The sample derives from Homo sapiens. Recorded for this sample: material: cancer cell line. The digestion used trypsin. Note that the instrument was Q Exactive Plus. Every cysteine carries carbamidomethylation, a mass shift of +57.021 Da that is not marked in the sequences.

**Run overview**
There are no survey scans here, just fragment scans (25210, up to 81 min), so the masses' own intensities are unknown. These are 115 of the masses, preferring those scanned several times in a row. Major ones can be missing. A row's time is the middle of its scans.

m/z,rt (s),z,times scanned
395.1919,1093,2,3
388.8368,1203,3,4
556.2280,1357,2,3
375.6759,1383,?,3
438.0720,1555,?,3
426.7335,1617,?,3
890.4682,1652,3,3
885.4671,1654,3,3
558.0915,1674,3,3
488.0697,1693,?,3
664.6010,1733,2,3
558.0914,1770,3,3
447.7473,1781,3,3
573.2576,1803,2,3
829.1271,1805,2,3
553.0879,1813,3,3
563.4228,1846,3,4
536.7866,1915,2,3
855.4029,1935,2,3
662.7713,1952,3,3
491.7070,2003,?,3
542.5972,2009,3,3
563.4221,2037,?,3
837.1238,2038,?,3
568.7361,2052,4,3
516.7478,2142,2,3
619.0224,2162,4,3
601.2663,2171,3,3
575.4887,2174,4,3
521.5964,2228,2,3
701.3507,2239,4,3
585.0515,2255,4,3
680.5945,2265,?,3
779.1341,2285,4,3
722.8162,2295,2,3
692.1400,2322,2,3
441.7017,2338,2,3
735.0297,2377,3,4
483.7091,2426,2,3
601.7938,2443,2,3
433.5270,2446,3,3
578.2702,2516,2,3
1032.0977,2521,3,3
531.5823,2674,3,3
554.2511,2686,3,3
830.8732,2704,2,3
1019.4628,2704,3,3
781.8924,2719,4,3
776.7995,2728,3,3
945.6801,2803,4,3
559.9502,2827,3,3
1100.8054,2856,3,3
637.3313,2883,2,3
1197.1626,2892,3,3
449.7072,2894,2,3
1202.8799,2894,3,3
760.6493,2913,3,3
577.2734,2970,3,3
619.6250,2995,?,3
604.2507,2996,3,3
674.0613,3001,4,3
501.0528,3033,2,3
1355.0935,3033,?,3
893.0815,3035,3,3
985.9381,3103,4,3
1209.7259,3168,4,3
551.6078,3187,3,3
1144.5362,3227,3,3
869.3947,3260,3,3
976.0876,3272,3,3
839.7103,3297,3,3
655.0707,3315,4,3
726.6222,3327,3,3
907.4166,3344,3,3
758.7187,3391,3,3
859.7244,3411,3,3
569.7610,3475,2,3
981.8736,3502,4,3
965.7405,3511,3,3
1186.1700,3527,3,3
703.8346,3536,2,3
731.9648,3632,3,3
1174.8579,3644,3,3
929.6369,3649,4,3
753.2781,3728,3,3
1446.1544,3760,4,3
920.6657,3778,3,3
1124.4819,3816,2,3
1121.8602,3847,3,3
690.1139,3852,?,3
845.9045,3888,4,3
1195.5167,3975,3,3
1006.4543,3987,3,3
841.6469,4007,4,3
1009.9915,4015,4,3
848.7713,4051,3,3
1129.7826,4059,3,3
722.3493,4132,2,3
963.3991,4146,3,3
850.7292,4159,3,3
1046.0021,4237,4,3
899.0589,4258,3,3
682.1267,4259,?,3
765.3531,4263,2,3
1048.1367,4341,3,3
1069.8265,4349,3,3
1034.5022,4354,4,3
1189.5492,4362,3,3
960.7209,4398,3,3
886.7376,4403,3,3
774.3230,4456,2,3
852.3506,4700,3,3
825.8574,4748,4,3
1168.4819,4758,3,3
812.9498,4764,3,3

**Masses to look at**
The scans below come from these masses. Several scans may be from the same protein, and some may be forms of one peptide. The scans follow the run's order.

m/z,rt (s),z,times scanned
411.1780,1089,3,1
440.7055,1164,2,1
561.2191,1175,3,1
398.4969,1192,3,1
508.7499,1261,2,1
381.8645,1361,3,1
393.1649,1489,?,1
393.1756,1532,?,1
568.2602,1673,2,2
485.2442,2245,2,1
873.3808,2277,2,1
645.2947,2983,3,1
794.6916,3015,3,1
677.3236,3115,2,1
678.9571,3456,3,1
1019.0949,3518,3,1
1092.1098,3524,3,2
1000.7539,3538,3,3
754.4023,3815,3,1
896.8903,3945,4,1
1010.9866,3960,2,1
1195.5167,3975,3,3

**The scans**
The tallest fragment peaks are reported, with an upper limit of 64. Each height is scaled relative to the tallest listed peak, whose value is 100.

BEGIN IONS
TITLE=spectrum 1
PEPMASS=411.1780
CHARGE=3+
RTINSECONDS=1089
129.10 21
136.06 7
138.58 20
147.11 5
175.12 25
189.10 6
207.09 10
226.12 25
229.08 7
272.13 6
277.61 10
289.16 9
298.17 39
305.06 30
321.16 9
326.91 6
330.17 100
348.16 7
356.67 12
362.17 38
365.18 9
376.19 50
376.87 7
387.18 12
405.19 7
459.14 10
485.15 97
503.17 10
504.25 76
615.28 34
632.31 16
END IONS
Assignments:
- 175.12: y1
- 289.16: y2
- 376.19: y3
- 504.25: y4
- 632.31: y5
- 365.18: y6^2
- 305.06: b2
- 503.17: b4
- 272.13: y2-NH3
- 615.28: y5-NH3
- 356.67: y6-NH3^2
- 207.09: b2-H3PO4
- 405.19: b4-H3PO4
- 485.15: b4-H2O
- 226.12: int(PQ)
Top hit: HS[+79.9663]PTPQQSNR, 99%

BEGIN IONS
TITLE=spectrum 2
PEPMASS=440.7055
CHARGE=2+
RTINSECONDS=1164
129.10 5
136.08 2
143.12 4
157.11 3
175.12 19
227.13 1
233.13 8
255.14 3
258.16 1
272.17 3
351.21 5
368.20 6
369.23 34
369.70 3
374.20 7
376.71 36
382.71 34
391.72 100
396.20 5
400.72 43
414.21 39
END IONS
Assignments:
- 175.12: y1
- 272.17: y2
- 369.23: y3
- 258.16: b2
- 157.11: y1-H2O
- 255.14: y2-NH3
- 351.21: y3-H2O
- 414.21: b4-H3PO4
- 391.72: parent-H3PO4^2
Top hit: RTSS[+79.9663]PPR, 90%; else RTS[+79.9663]SPPR, 5%

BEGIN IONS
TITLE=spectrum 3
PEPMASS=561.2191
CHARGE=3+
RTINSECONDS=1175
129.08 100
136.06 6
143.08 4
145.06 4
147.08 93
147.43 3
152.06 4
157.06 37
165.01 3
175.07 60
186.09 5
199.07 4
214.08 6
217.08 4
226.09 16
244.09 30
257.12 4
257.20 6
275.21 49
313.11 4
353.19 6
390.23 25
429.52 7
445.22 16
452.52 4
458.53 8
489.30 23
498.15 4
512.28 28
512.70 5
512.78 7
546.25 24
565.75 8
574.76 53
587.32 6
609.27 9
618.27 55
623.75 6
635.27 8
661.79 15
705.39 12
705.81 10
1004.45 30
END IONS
Assignments:
- 275.21: y2
- 390.23: y3
- 489.30: y4
- 353.19: y6^2
- 175.07: b2
- 257.20: y2-H2O
- 445.22: y8-H3PO4^2
- 1004.45: y9-H3PO4
- 546.25: y10-H3PO4^2
- 574.76: y11-H3PO4^2
- 618.27: y12-H3PO4^2
- 661.79: y13-H3PO4^2
- 157.06: b2-H2O
- 244.09: b3-H2O
- 147.08: a2
- 145.06: int(SG)
- 199.07: int(SE-H2O)
- 217.08: int(SE)
Top hit: SSSSSGSDS[+79.9663]DSEVDKK, 90%

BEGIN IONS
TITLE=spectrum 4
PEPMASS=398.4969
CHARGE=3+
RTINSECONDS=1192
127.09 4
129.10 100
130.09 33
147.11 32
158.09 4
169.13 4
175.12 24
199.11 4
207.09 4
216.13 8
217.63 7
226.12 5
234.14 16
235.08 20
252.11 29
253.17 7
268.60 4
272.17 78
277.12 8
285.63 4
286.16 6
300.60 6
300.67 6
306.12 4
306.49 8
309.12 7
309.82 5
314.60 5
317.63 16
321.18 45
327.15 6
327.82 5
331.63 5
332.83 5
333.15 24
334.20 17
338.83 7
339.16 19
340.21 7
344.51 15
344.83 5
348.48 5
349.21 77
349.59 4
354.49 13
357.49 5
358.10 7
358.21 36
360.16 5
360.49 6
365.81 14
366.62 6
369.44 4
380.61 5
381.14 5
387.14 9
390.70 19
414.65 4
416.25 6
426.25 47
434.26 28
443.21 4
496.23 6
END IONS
Assignments:
- 147.11: y1
- 234.14: y2
- 321.18: y3
- 434.26: y4
- 217.63: y4^2
- 286.16: y5^2
- 252.11: b2
- 380.61: b6^2
- 129.10: y1-H2O
- 130.09: y1-NH3
- 216.13: y2-H2O
- 416.25: y4-H2O
- 235.08: b2-NH3
- 331.63: b6-H3PO4^2
Top hit: NHS[+79.9663]M[+15.9949]GHISSK, 99%

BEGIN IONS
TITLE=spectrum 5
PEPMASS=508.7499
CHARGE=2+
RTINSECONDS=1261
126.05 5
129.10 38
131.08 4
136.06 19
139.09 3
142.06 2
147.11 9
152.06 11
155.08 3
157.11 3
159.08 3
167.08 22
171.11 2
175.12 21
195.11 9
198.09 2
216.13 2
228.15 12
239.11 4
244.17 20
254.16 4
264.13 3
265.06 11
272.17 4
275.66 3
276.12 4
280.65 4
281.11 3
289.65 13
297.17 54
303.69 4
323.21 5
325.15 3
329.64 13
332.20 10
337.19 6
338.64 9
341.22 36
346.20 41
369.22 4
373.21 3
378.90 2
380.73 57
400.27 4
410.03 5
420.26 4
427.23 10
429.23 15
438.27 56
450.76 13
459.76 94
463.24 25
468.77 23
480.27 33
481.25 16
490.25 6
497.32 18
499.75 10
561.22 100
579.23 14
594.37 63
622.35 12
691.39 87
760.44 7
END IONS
Assignments:
- 147.11: y1
- 244.17: y2
- 341.22: y3
- 438.27: y4
- 622.35: y6
- 228.15: b2
- 579.23: b5
- 338.64: b6^2
- 129.10: y1-H2O
- 323.21: y3-H2O
- 420.26: y4-H2O
- 297.17: b3-H3PO4
- 481.25: b5-H3PO4
- 561.22: b5-H2O
- 281.11: b5-H2O^2
- 289.65: b6-H3PO4^2
- 329.64: b6-H2O^2
- 459.76: parent-H3PO4^2
- 499.75: parent-H2O^2
- 195.11: int(PP)
- 265.06: int(S[+79.9663]P)
Top hit: RAS[+79.9663]PSPPPK, 99%

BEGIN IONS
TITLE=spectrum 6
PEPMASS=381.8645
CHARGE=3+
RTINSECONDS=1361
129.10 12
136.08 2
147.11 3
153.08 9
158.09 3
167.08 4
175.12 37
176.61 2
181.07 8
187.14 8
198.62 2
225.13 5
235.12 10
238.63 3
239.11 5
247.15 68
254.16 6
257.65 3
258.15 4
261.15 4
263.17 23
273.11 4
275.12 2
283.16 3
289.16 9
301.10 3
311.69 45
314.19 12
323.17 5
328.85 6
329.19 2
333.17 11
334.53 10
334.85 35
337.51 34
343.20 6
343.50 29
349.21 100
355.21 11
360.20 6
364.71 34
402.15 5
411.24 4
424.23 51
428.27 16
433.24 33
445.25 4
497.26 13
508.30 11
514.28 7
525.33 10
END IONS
Assignments:
- 175.12: y1
- 428.27: y3
- 525.33: y4
- 263.17: y4^2
- 311.69: y5^2
- 258.15: b2
- 355.21: b3
- 158.09: y1-NH3
- 411.24: y3-NH3
- 508.30: y4-NH3
- 445.25: y8-H3PO4^2
- 424.23: b4-H3PO4
- 261.15: b5-H3PO4^2
- 349.21: parent-H3PO4^3
- 254.16: int(PR)
Top hit: RTPS[+79.9663]PPPRR, 98%

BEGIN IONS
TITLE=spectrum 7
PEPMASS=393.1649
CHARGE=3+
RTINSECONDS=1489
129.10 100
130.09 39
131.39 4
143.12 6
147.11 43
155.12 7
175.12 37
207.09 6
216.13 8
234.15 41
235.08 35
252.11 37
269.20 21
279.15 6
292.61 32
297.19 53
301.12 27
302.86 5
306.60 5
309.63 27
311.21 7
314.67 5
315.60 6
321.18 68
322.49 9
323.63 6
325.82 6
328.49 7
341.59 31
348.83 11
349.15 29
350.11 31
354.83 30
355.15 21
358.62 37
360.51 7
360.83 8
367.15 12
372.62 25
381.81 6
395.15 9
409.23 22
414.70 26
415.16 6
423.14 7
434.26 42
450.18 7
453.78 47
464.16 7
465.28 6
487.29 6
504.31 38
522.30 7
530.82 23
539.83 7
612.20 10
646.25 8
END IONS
Compared with scan 4, this peptide measures about 16.00 Da lighter. Recurring here: scan 4's b2, y1, y2, y3 and y4. Moved by the same mass, divided by the ion's charge: scan 4's b6^2 to 372.62.
Assignments:
- 147.11: y1
- 234.15: y2
- 321.18: y3
- 434.26: y4
- 314.67: y6^2
- 252.11: b2
- 372.62: b6^2
- 129.10: y1-H2O
- 130.09: y1-NH3
- 216.13: y2-H2O
- 414.70: y8-H3PO4^2
- 235.08: b2-NH3
- 646.25: b6-H3PO4
- 323.63: b6-H3PO4^2
- 464.16: b8-NH3^2
- 360.51: parent-H3PO4^3
Top hit: NHS[+79.9663]MGHISSK, 99%

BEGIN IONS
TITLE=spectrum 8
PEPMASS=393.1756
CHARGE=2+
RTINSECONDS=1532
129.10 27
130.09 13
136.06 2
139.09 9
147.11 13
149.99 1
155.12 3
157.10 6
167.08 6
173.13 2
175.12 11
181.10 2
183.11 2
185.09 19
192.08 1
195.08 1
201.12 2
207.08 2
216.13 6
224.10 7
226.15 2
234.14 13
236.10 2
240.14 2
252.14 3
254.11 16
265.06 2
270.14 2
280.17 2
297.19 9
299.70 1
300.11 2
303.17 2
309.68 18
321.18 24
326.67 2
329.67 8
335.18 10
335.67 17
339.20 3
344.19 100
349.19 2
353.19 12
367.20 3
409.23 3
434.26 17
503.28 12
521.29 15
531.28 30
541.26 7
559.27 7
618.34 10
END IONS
Assignments:
- 147.11: y1
- 234.14: y2
- 321.18: y3
- 434.26: y4
- 521.29: y5
- 618.34: y6
- 309.68: y6^2
- 265.06: b2
- 129.10: y1-H2O
- 130.09: y1-NH3
- 216.13: y2-H2O
- 303.17: y3-H2O
- 503.28: y5-H2O
- 252.14: y5-H2O^2
- 167.08: b2-H3PO4
- 254.11: b3-H3PO4
- 367.20: b4-H3PO4
- 541.26: b6-H3PO4
- 344.19: parent-H3PO4^2
- 157.10: int(PS-CO)
- 173.13: int(SL-CO)
- 183.11: int(SL-H2O)
- 185.09: int(PS)
- 201.12: int(SL)
Top hit: S[+79.9663]PSLSSK, 99%

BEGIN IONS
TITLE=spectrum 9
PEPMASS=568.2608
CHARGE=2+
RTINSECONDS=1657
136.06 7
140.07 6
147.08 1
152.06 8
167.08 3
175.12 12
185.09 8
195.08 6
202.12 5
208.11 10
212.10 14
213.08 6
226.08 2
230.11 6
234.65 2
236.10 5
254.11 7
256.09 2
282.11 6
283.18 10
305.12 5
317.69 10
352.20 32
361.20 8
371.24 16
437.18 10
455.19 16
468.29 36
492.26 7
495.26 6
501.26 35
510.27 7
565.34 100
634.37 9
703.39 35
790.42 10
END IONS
Assignments:
- 175.12: y1
- 371.24: y3
- 468.29: y4
- 565.34: y5
- 283.18: y5^2
- 230.11: b2
- 634.37: y6-H3PO4
- 317.69: y6-H3PO4^2
- 361.20: y7-H3PO4^2
- 212.10: b2-H2O
- 213.08: b2-NH3
- 202.12: a2
Top hit: QTSSS[+79.9663]PPPVR, 95%

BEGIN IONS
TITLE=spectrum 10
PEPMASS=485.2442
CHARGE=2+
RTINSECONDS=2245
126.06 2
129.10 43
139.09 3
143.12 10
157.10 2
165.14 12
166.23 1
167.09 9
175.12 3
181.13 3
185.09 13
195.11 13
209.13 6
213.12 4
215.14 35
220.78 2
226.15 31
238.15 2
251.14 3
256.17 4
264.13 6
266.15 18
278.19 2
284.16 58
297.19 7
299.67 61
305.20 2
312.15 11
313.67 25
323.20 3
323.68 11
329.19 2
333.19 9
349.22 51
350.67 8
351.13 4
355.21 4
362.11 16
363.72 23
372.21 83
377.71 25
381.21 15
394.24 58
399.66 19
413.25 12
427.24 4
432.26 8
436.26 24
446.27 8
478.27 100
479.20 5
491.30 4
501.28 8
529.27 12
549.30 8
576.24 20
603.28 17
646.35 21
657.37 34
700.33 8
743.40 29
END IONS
Assignments:
- 215.14: y2
- 479.20: y4
- 576.24: y5
- 226.15: b2
- 323.20: b3
- 394.24: b4
- 491.30: b5
- 284.16: y3-H3PO4
- 381.21: y4-H3PO4
- 478.27: y5-H3PO4
- 549.30: y6-H3PO4
- 646.35: y7-H3PO4
- 743.40: y8-H3PO4
- 209.13: b2-NH3
- 305.20: b3-H2O
- 657.37: b7-H3PO4
- 329.19: b7-H3PO4^2
- 377.71: b8-H3PO4^2
- 436.26: parent-H3PO4^2
- 195.11: int(PP)
- 266.15: int(PPA)
- 362.11: int(PPS[+79.9663])
Top hit: KPPAPPS[+79.9663]PV, 99%

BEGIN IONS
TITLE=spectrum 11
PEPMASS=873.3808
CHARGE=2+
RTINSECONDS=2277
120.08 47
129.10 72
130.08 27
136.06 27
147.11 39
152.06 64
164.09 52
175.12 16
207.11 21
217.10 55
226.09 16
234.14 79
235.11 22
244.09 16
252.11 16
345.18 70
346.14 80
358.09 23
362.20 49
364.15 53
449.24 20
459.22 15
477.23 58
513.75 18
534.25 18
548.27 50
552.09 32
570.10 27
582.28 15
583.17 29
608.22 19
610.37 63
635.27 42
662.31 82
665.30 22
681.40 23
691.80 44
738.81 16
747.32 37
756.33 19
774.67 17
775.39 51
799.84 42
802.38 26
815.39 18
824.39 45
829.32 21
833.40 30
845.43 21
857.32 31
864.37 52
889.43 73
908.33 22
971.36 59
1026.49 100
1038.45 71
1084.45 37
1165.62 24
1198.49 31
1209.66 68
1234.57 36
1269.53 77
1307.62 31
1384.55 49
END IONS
Assignments:
- 147.11: y1
- 234.14: y2
- 362.20: y3
- 548.27: y5
- 662.31: y6
- 775.39: y7
- 889.43: y8
- 1026.49: y9
- 513.75: y9^2
- 691.80: y11^2
- 756.33: y12^2
- 799.84: y13^2
- 235.11: b2
- 364.15: b3
- 477.23: b4
- 857.32: b6
- 971.36: b7
- 1084.45: b8
- 1198.49: b9
- 1269.53: b10
- 635.27: b10^2
- 1384.55: b11
- 129.10: y1-H2O
- 130.08: y1-NH3
- 345.18: y3-NH3
- 747.32: y12-H2O^2
- 217.10: b2-H2O
- 346.14: b3-H2O
- 459.22: b4-H2O
- 207.11: a2
- 449.24: a4
- 824.39: parent-H3PO4^2
- 864.37: parent-H2O^2
- 244.09: int(DQ)
- 252.11: int(HN)
- 608.22: int(IY[+79.9663]HN)
- 120.08: Imm-F
Top hit: FSEIY[+79.9663]HNINADQSK, 99%

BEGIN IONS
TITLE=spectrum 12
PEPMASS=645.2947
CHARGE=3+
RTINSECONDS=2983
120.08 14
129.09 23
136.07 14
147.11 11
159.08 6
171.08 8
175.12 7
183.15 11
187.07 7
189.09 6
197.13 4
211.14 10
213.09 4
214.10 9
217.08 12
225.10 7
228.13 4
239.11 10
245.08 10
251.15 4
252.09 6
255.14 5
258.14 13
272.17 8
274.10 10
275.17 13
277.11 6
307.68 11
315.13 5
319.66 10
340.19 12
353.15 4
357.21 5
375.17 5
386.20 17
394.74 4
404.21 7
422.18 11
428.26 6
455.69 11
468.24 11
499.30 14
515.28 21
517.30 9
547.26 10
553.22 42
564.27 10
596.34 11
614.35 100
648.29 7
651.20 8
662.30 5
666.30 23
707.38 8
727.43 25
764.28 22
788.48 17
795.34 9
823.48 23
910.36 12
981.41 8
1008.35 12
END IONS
Assignments:
- 147.11: y1
- 275.17: y2
- 404.21: y3
- 517.30: y4
- 614.35: y5
- 307.68: y5^2
- 727.43: y6
- 225.10: b2
- 353.15: b3
- 651.20: b5
- 764.28: b6
- 1008.35: b8
- 258.14: y2-NH3
- 386.20: y3-H2O
- 596.34: y5-H2O
- 422.18: b4-H3PO4
- 553.22: b5-H3PO4
- 277.11: b5-H3PO4^2
- 666.30: b6-H3PO4
- 795.34: b7-H3PO4
- 910.36: b8-H3PO4
- 455.69: b8-H3PO4^2
- 981.41: b9-H3PO4
- 183.15: int(LP-CO)
- 187.07: int(DA)
- 211.14: int(LP)
- 217.08: int(ED-CO)
- 245.08: int(ED)
- 315.13: int(DAQ)
- 340.19: int(PLE)
- 468.24: int(PLEQ)
Top hit: HSQS[+79.9663]MIEDAQLPLEQK, 98%

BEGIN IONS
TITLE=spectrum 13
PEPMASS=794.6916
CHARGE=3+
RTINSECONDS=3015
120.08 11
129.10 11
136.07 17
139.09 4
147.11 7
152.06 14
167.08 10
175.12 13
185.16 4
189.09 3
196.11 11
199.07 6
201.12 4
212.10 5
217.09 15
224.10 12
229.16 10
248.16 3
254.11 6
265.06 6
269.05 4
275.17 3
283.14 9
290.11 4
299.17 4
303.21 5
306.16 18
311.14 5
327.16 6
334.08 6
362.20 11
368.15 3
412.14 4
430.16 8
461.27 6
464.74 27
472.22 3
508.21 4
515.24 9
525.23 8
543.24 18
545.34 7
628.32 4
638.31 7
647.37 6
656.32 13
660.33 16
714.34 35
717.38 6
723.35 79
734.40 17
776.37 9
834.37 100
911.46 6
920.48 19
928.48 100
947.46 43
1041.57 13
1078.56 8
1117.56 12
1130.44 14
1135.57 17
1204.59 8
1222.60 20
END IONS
Assignments:
- 175.12: y1
- 303.21: y2
- 545.34: y4
- 717.38: y6
- 928.48: y8
- 464.74: y8^2
- 1041.57: y9
- 265.06: b2
- 911.46: y8-NH3
- 167.08: b2-H3PO4
- 254.11: b3-H3PO4
- 334.08: b3-H2O
- 1130.44: b12-H3PO4
Top hit: S[+79.9663]PSMAQDSGASELLPNGDLEKR, 90%

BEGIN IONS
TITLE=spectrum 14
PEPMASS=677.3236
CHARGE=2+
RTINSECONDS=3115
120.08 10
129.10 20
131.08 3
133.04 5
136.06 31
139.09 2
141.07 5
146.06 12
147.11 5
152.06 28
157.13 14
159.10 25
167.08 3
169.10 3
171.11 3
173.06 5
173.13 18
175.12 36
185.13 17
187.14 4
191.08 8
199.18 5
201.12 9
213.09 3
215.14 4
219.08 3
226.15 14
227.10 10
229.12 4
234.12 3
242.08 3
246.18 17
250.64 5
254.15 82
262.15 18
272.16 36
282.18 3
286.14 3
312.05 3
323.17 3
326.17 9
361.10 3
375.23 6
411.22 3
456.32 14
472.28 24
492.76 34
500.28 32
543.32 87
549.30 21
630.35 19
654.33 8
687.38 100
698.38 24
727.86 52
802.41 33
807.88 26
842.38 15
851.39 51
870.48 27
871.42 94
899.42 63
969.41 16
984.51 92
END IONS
Assignments:
- 175.12: y1
- 262.15: y2
- 375.23: y3
- 543.32: y5
- 630.35: y6
- 687.38: y7
- 802.41: y8
- 969.41: y9
- 272.16: b3
- 871.42: y9-H3PO4
- 984.51: y10-H3PO4
- 492.76: y10-H3PO4^2
- 549.30: y11-H3PO4^2
- 141.07: b2-H2O
- 254.15: b3-H2O
- 131.08: a2
- 157.13: int(AL-CO)
- 169.10: int(PA)
- 173.06: int(DG)
- 173.13: int(LS-CO)
- 185.13: int(AL)
- 187.14: int(TL-CO)
- 201.12: int(LS)
- 215.14: int(TL)
- 282.18: int(PAL)
Top hit: GTLLS[+79.9663]DGSPALSR, 99%

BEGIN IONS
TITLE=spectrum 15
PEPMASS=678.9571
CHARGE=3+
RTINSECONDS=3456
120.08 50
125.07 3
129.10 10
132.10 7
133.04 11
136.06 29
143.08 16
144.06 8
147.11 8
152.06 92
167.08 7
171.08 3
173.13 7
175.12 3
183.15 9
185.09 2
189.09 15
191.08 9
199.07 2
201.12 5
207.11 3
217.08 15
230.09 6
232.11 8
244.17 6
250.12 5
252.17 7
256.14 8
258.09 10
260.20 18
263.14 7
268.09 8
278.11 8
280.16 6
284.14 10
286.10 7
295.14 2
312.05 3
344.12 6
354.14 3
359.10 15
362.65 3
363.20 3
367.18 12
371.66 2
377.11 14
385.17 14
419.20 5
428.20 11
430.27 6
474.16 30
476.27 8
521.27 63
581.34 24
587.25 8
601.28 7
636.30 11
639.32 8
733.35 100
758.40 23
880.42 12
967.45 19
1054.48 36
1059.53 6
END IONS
Assignments:
- 147.11: y1
- 260.20: y2
- 476.27: y4
- 636.30: y5
- 733.35: y6
- 367.18: y6^2
- 880.42: y7
- 967.45: y8
- 1054.48: y9
- 217.08: b2
- 377.11: b3
- 129.10: y1-H2O
- 199.07: b2-H2O
- 359.10: b3-H2O
- 189.09: a2
- 474.16: int(PCTD)
- 587.25: int(PCTDL)
- 120.08: Imm-F
- 133.04: Imm-C(cam)
Top hit: DTCVQS[+79.9663]PISSFPCTDLK, 99%

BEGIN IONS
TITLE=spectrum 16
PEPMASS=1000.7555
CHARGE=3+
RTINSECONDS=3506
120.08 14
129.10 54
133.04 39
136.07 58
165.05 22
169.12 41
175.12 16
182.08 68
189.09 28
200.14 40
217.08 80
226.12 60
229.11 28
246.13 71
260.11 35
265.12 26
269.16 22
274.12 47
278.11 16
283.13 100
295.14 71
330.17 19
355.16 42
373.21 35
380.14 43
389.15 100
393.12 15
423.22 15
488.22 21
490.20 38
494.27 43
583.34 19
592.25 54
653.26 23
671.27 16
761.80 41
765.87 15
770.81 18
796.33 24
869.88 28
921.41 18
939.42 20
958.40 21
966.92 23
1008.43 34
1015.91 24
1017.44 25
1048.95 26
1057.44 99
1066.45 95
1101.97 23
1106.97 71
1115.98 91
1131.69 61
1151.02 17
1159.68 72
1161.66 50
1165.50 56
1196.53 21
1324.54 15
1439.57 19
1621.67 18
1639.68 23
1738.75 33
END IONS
Assignments:
- 182.08: y1
- 283.13: y2
- 671.27: y5
- 200.14: b2
- 592.25: b5
- 958.40: b16^2
- 1015.91: b17^2
- 1066.45: b18^2
- 1115.98: b19^2
- 1165.50: b20^2
- 265.12: y2-H2O
- 380.14: y3-H2O
- 653.26: y5-H2O
- 269.16: b3-H3PO4
- 494.27: b5-H3PO4
- 966.92: b17-H3PO4^2
- 1017.44: b18-H3PO4^2
- 1057.44: b18-H2O^2
- 1106.97: b19-H2O^2
- 1196.53: b21-H3PO4^2
- 189.09: int(DT-CO)
- 217.08: int(DT)
- 226.12: int(PQ)
- 246.13: int(CL-CO)
- 260.11: int(VC)
- 274.12: int(CL)
- 330.17: int(LDT)
- 389.15: int(CLD)
- 393.12: int(S[+79.9663]PQ)
- 423.22: int(PPVE)
- 488.22: int(VCLD)
- 490.20: int(CLDT)
- 120.08: Imm-F
- 133.04: Imm-C(cam)
- 136.07: Imm-Y
Top hit: AKS[+79.9663]PQPPVEEEDEHFDDTVVCLDTY, 90%

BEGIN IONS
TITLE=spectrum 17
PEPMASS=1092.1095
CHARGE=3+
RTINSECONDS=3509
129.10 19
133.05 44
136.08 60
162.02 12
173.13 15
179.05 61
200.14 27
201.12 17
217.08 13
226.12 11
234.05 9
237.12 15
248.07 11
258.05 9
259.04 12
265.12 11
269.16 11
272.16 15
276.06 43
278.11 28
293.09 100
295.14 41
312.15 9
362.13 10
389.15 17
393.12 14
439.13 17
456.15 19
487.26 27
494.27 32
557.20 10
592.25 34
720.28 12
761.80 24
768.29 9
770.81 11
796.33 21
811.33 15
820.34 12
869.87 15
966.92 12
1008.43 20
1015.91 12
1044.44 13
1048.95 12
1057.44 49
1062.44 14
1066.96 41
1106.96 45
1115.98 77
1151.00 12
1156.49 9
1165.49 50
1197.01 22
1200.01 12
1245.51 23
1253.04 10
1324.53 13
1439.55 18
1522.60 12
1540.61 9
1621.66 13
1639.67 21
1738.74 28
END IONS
Against scan 16, this peptide measures about 274.06 Da heavier. Recurring here: that scan's b2, b5, b17^2 and b20^2. Shifted by that mass: that scan's y1 to 456.15 (y3 here), y2 to 557.20 (y4 here).
Assignments:
- 179.05: y1
- 293.09: y2
- 456.15: y3
- 557.20: y4
- 1621.66: y13
- 200.14: b2
- 592.25: b5
- 1015.91: b17^2
- 1165.49: b20^2
- 1245.51: b21^2
- 276.06: y2-NH3
- 439.13: y3-NH3
- 768.29: y6-NH3
- 269.16: b3-H3PO4
- 494.27: b5-H3PO4
- 966.92: b17-H3PO4^2
- 1066.96: b19-H3PO4^2
- 1106.96: b19-H2O^2
- 1156.49: b20-H2O^2
- 173.13: int(TV-CO)
- 201.12: int(TV)
- 217.08: int(DT)
- 226.12: int(PQ)
- 237.12: int(TY-CO)
- 265.12: int(TY)
- 278.11: int(YN)
- 389.15: int(CLD)
- 393.12: int(S[+79.9663]PQ)
- 136.08: Imm-Y
Top hit: AKS[+79.9663]PQPPVEEEDEHFDDTVVCLDTYNC, 99%

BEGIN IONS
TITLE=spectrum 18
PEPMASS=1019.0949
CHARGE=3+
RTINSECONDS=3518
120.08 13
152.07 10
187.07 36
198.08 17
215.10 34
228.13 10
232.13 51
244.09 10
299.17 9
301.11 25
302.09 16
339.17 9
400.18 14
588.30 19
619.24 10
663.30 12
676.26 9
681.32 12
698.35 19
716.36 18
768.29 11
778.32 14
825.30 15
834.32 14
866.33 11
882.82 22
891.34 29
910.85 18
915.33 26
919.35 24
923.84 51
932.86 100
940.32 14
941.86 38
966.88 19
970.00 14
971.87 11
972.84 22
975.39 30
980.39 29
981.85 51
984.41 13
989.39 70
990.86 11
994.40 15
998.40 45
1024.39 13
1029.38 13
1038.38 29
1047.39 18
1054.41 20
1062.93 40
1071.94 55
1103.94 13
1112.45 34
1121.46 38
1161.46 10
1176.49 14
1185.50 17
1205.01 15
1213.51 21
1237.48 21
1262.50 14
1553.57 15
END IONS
Assignments:
- 232.13: y2
- 588.30: y6
- 716.36: y7
- 244.09: b2
- 301.11: b3
- 940.32: b16^2
- 1047.39: b18^2
- 215.10: y2-NH3
- 400.18: y4-H2O
- 698.35: y7-H2O
- 663.30: b6-H3PO4
- 778.32: b7-H3PO4
- 994.40: b9-H3PO4
- 1237.48: b11-H3PO4
- 619.24: b11-H3PO4^2
- 676.26: b12-H3PO4^2
- 1553.57: b14-H3PO4
- 834.32: b15-H3PO4^2
- 891.34: b16-H3PO4^2
- 941.86: b17-H3PO4^2
- 981.85: b17-H2O^2
- 998.40: b18-H3PO4^2
- 1038.38: b18-H2O^2
- 1071.94: b19-H3PO4^2
- 1161.46: b20-H2O^2
- 1185.50: b21-H3PO4^2
- 187.07: int(GE)
- 228.13: int(VQ)
- 299.17: int(QGL)
- 120.08: Imm-F
Top hit: DQGS[+79.9663]RHDSEQDNSDNNTIFVQGLGENV, 95%

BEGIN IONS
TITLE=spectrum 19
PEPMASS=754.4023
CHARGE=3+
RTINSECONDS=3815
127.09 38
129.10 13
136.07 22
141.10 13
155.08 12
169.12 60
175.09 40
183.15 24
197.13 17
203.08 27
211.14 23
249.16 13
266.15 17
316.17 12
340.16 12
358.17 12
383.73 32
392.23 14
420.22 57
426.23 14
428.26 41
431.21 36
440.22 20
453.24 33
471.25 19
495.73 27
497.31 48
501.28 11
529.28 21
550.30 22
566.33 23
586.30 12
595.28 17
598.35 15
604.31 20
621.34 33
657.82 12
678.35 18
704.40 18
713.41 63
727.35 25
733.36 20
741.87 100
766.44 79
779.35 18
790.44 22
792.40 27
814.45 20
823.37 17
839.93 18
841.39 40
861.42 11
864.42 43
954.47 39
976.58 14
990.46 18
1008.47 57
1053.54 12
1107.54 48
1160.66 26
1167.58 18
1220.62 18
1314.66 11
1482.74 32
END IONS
Assignments:
- 595.28: y5
- 864.42: y8
- 358.17: b5
- 471.25: b6
- 129.10: y1-H2O
- 497.31: y5-H3PO4
- 249.16: y5-H3PO4^2
- 598.35: y6-H3PO4
- 766.44: y8-H3PO4
- 383.73: y8-H3PO4^2
- 976.58: y10-H3PO4
- 529.28: y10-NH3^2
- 1160.66: y12-H3PO4
- 713.41: y15-H3PO4^2
- 790.44: y17-H3PO4^2
- 340.16: b5-H2O
- 453.24: b6-H2O
- 566.33: b7-H2O
- 266.15: int(PPA)
- 420.22: int(PGPPA)
Top hit: AGGTALLPGPPAPSPLPATPLS[+79.9663]AK, 90%

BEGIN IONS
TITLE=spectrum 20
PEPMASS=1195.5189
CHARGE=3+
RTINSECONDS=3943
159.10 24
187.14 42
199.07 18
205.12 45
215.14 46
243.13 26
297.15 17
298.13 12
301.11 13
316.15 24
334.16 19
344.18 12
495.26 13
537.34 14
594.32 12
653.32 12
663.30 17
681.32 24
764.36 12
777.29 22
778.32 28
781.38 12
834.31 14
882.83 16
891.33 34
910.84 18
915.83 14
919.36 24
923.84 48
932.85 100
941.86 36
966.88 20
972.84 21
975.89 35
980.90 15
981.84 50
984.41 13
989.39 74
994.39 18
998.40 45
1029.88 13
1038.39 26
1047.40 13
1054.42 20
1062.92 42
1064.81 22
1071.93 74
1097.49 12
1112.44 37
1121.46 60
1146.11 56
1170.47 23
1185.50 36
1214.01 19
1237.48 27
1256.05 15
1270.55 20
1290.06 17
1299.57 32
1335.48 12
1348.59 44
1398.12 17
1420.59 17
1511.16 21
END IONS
Assignments:
- 205.12: y2
- 334.16: y3
- 301.11: b3
- 1335.48: b11
- 1047.40: b18^2
- 1170.47: b20^2
- 316.15: y3-H2O
- 663.30: b6-H3PO4
- 778.32: b7-H3PO4
- 994.39: b9-H3PO4
- 1237.48: b11-H3PO4
- 777.29: b14-H3PO4^2
- 834.31: b15-H3PO4^2
- 891.33: b16-H3PO4^2
- 941.86: b17-H3PO4^2
- 981.84: b17-H2O^2
- 998.40: b18-H3PO4^2
- 1038.39: b18-H2O^2
- 1071.93: b19-H3PO4^2
- 1121.46: b20-H3PO4^2
- 1185.50: b21-H3PO4^2
- 1214.01: b22-H3PO4^2
- 1270.55: b23-H3PO4^2
- 1420.59: b26-H3PO4^2
- 344.18: int(TIE)
Top hit: DQGS[+79.9663]RHDSEQDNSDNNTIFVQGLGENVTIESV, 85%; else DQGSRHDS[+79.9663]EQDNSDNNTIFVQGLGENVTIESV, 10%

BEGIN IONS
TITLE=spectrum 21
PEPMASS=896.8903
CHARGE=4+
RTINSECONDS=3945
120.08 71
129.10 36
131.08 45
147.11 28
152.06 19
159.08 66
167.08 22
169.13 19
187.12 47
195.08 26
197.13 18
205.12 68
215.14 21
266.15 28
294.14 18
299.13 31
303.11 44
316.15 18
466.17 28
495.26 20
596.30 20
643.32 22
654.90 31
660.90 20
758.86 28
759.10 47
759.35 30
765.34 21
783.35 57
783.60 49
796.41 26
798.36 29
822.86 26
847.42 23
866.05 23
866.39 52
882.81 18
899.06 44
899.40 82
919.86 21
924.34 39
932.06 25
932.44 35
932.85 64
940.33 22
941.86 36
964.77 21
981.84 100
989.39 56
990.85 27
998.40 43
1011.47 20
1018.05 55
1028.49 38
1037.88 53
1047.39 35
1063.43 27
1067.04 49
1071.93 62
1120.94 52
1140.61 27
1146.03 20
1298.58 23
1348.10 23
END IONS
Assignments:
- 205.12: y2
- 940.33: b16^2
- 990.85: b17^2
- 660.90: b17^3
- 1047.39: b18^2
- 1120.94: b19^2
- 316.15: y3-H2O
- 941.86: b17-H3PO4^2
- 981.84: b17-H2O^2
- 998.40: b18-H3PO4^2
- 1071.93: b19-H3PO4^2
- 120.08: Imm-F
Top hit: DQGSRHDSEQDNS[+79.9663]DNNTIFVQGLGENVTIESV, 25%; else DQGS[+79.9663]RHDSEQDNSDNNTIFVQGLGENVTIESV, 20%; else DQGSRHDS[+79.9663]EQDNSDNNTIFVQGLGENVTIESV, 15%; else another sequence or form, 40%

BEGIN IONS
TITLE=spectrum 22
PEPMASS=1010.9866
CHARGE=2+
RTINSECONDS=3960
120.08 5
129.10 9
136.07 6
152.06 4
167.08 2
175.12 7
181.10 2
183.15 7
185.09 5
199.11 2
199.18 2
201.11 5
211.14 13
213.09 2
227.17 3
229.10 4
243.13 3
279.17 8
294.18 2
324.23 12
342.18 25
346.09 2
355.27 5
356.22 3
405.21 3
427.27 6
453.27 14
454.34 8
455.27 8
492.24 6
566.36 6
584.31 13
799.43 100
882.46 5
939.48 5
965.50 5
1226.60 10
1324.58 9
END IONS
Assignments:
- 175.12: y1
- 405.21: y3
- 492.24: y4
- 799.43: y7
- 1324.58: y12
- 229.10: b2
- 342.18: b3
- 455.27: b4
- 584.31: b5
- 882.46: y8-H3PO4
- 1226.60: y12-H3PO4
- 201.11: a2
- 427.27: a4
- 183.15: int(PL-CO)
- 199.18: int(LL-CO)
- 211.14: int(PL)
- 227.17: int(LL)
- 243.13: int(LE)
- 324.23: int(PLL)
- 356.22: int(LLE)
- 453.27: int(PLLE)
- 566.36: int(PLLEL)
Top hit: MPLLELGGETT[+79.9663]PPLSTER, 95%

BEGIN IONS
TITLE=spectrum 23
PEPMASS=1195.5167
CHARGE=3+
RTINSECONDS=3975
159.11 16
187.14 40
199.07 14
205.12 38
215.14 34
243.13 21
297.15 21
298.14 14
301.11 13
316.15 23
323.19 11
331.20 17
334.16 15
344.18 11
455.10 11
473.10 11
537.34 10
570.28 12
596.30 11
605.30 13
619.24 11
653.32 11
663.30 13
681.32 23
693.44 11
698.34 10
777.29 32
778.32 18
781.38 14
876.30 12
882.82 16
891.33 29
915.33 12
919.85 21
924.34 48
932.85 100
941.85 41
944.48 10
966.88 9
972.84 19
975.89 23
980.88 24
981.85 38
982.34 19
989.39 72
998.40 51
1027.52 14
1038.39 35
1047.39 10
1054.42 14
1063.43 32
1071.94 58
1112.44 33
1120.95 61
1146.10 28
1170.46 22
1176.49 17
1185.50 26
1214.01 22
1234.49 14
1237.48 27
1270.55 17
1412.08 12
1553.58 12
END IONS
The same precursor as scan 20. Shared peaks include scan 20's b3, b18^2, b20^2, y2 and y3.
Assignments:
- 205.12: y2
- 334.16: y3
- 301.11: b3
- 876.30: b7
- 1047.39: b18^2
- 1170.46: b20^2
- 1234.49: b21^2
- 316.15: y3-H2O
- 663.30: b6-H3PO4
- 778.32: b7-H3PO4
- 1237.48: b11-H3PO4
- 619.24: b11-H3PO4^2
- 1553.58: b14-H3PO4
- 777.29: b14-H3PO4^2
- 891.33: b16-H3PO4^2
- 941.85: b17-H3PO4^2
- 981.85: b17-H2O^2
- 982.34: b17-NH3^2
- 998.40: b18-H3PO4^2
- 1038.39: b18-H2O^2
- 1071.94: b19-H3PO4^2
- 1185.50: b21-H3PO4^2
- 1214.01: b22-H3PO4^2
- 1270.55: b23-H3PO4^2
- 187.14: int(TI-CO)
- 215.14: int(TI)
- 243.13: int(IE)
- 344.18: int(TIE)
Top hit: DQGS[+79.9663]RHDSEQDNSDNNTIFVQGLGENVTIESV, 85%; else another sequence or form, 15%

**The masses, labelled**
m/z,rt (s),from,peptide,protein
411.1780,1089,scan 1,HS[+79.9663]PTPQQSNR,SRRM1
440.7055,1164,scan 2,RTSS[+79.9663]PPR (site uncertain),SRRM1
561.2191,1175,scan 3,SSSSSGSDS[+79.9663]DSEVDKK,SUB1
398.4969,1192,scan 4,NHS[+79.9663]M[+15.9949]GHISSK,WDR20
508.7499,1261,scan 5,RAS[+79.9663]PSPPPK,SRRM1
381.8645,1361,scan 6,RTPS[+79.9663]PPPRR,SRRM1
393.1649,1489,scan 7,NHS[+79.9663]MGHISSK,WDR20
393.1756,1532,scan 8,S[+79.9663]PSLSSK,SRRM1 (or a close relative)
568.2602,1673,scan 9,QTSSS[+79.9663]PPPVR,SRRM1
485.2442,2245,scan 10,KPPAPPS[+79.9663]PV,SRRM1
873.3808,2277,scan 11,FSEIY[+79.9663]HNINADQSK,ARNT
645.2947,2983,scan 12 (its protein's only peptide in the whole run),HSQS[+79.9663]MIEDAQLPLEQK,IQGAP2 (rests on one peptide)
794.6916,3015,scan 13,S[+79.9663]PSMAQDSGASELLPNGDLEKR,DNMT3A
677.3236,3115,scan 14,GTLLS[+79.9663]DGSPALSR,ARHGEF18
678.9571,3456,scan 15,DTCVQS[+79.9663]PISSFPCTDLK,CRYBG1
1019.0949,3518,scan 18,DQGS[+79.9663]RHDSEQDNSDNNTIFVQGLGENV,FUS
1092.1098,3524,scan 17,AKS[+79.9663]PQPPVEEEDEHFDDTVVCLDTYNC,HNRNPU
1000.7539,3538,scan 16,AKS[+79.9663]PQPPVEEEDEHFDDTVVCLDTY,HNRNPU
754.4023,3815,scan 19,AGGTALLPGPPAPSPLPATPLS[+79.9663]AK,ARHGEF18
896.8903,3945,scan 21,DQGSRHDSEQDNS[+79.9663]DNNTIFVQGLGENVTIESV (only a guess),"FUS, if the peptide is right"
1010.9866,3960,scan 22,MPLLELGGETT[+79.9663]PPLSTER,CRYBG1
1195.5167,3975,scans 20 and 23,DQGS[+79.9663]RHDSEQDNSDNNTIFVQGLGENVTIESV (site uncertain),FUS

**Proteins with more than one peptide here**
- Scans 1, 2, 5, 6, 8, 9 and 10: 7 peptides of Serine/arginine repetitive matrix protein 1 (SRRM1, Q8IYB3). These scans cover residues 377-383, 413-422, 580-588, 624-632, 653-659, 692-701 and 763-771 of its 904 residues. 1 of the peptides could also come from a close relative.
- Scans 14 and 19: 2 peptides of Rho guanine nucleotide exchange factor 18 (ARHGEF18, Q6ZSZ5). These scans cover residues 331-343 and 1327-1350 of its 1361 residues.
- Scans 15 and 22: 2 peptides of Beta/gamma crystallin domain-containing protein 1 (CRYBG1, Q9Y4K1). These scans cover residues 887-903 and 923-940 of its 2131 residues.
- Scans 16 and 17: 2 peptides of Heterogeneous nuclear ribonucleoprotein U (HNRNPU, Q00839). These scans cover residues 269-295 of its 825 residues.
- Scans 18, 20 and 23: 2 peptides of RNA-binding protein FUS (FUS, P35637). These scans cover residues 270-301 of its 526 residues. Scan 21 may belong here too.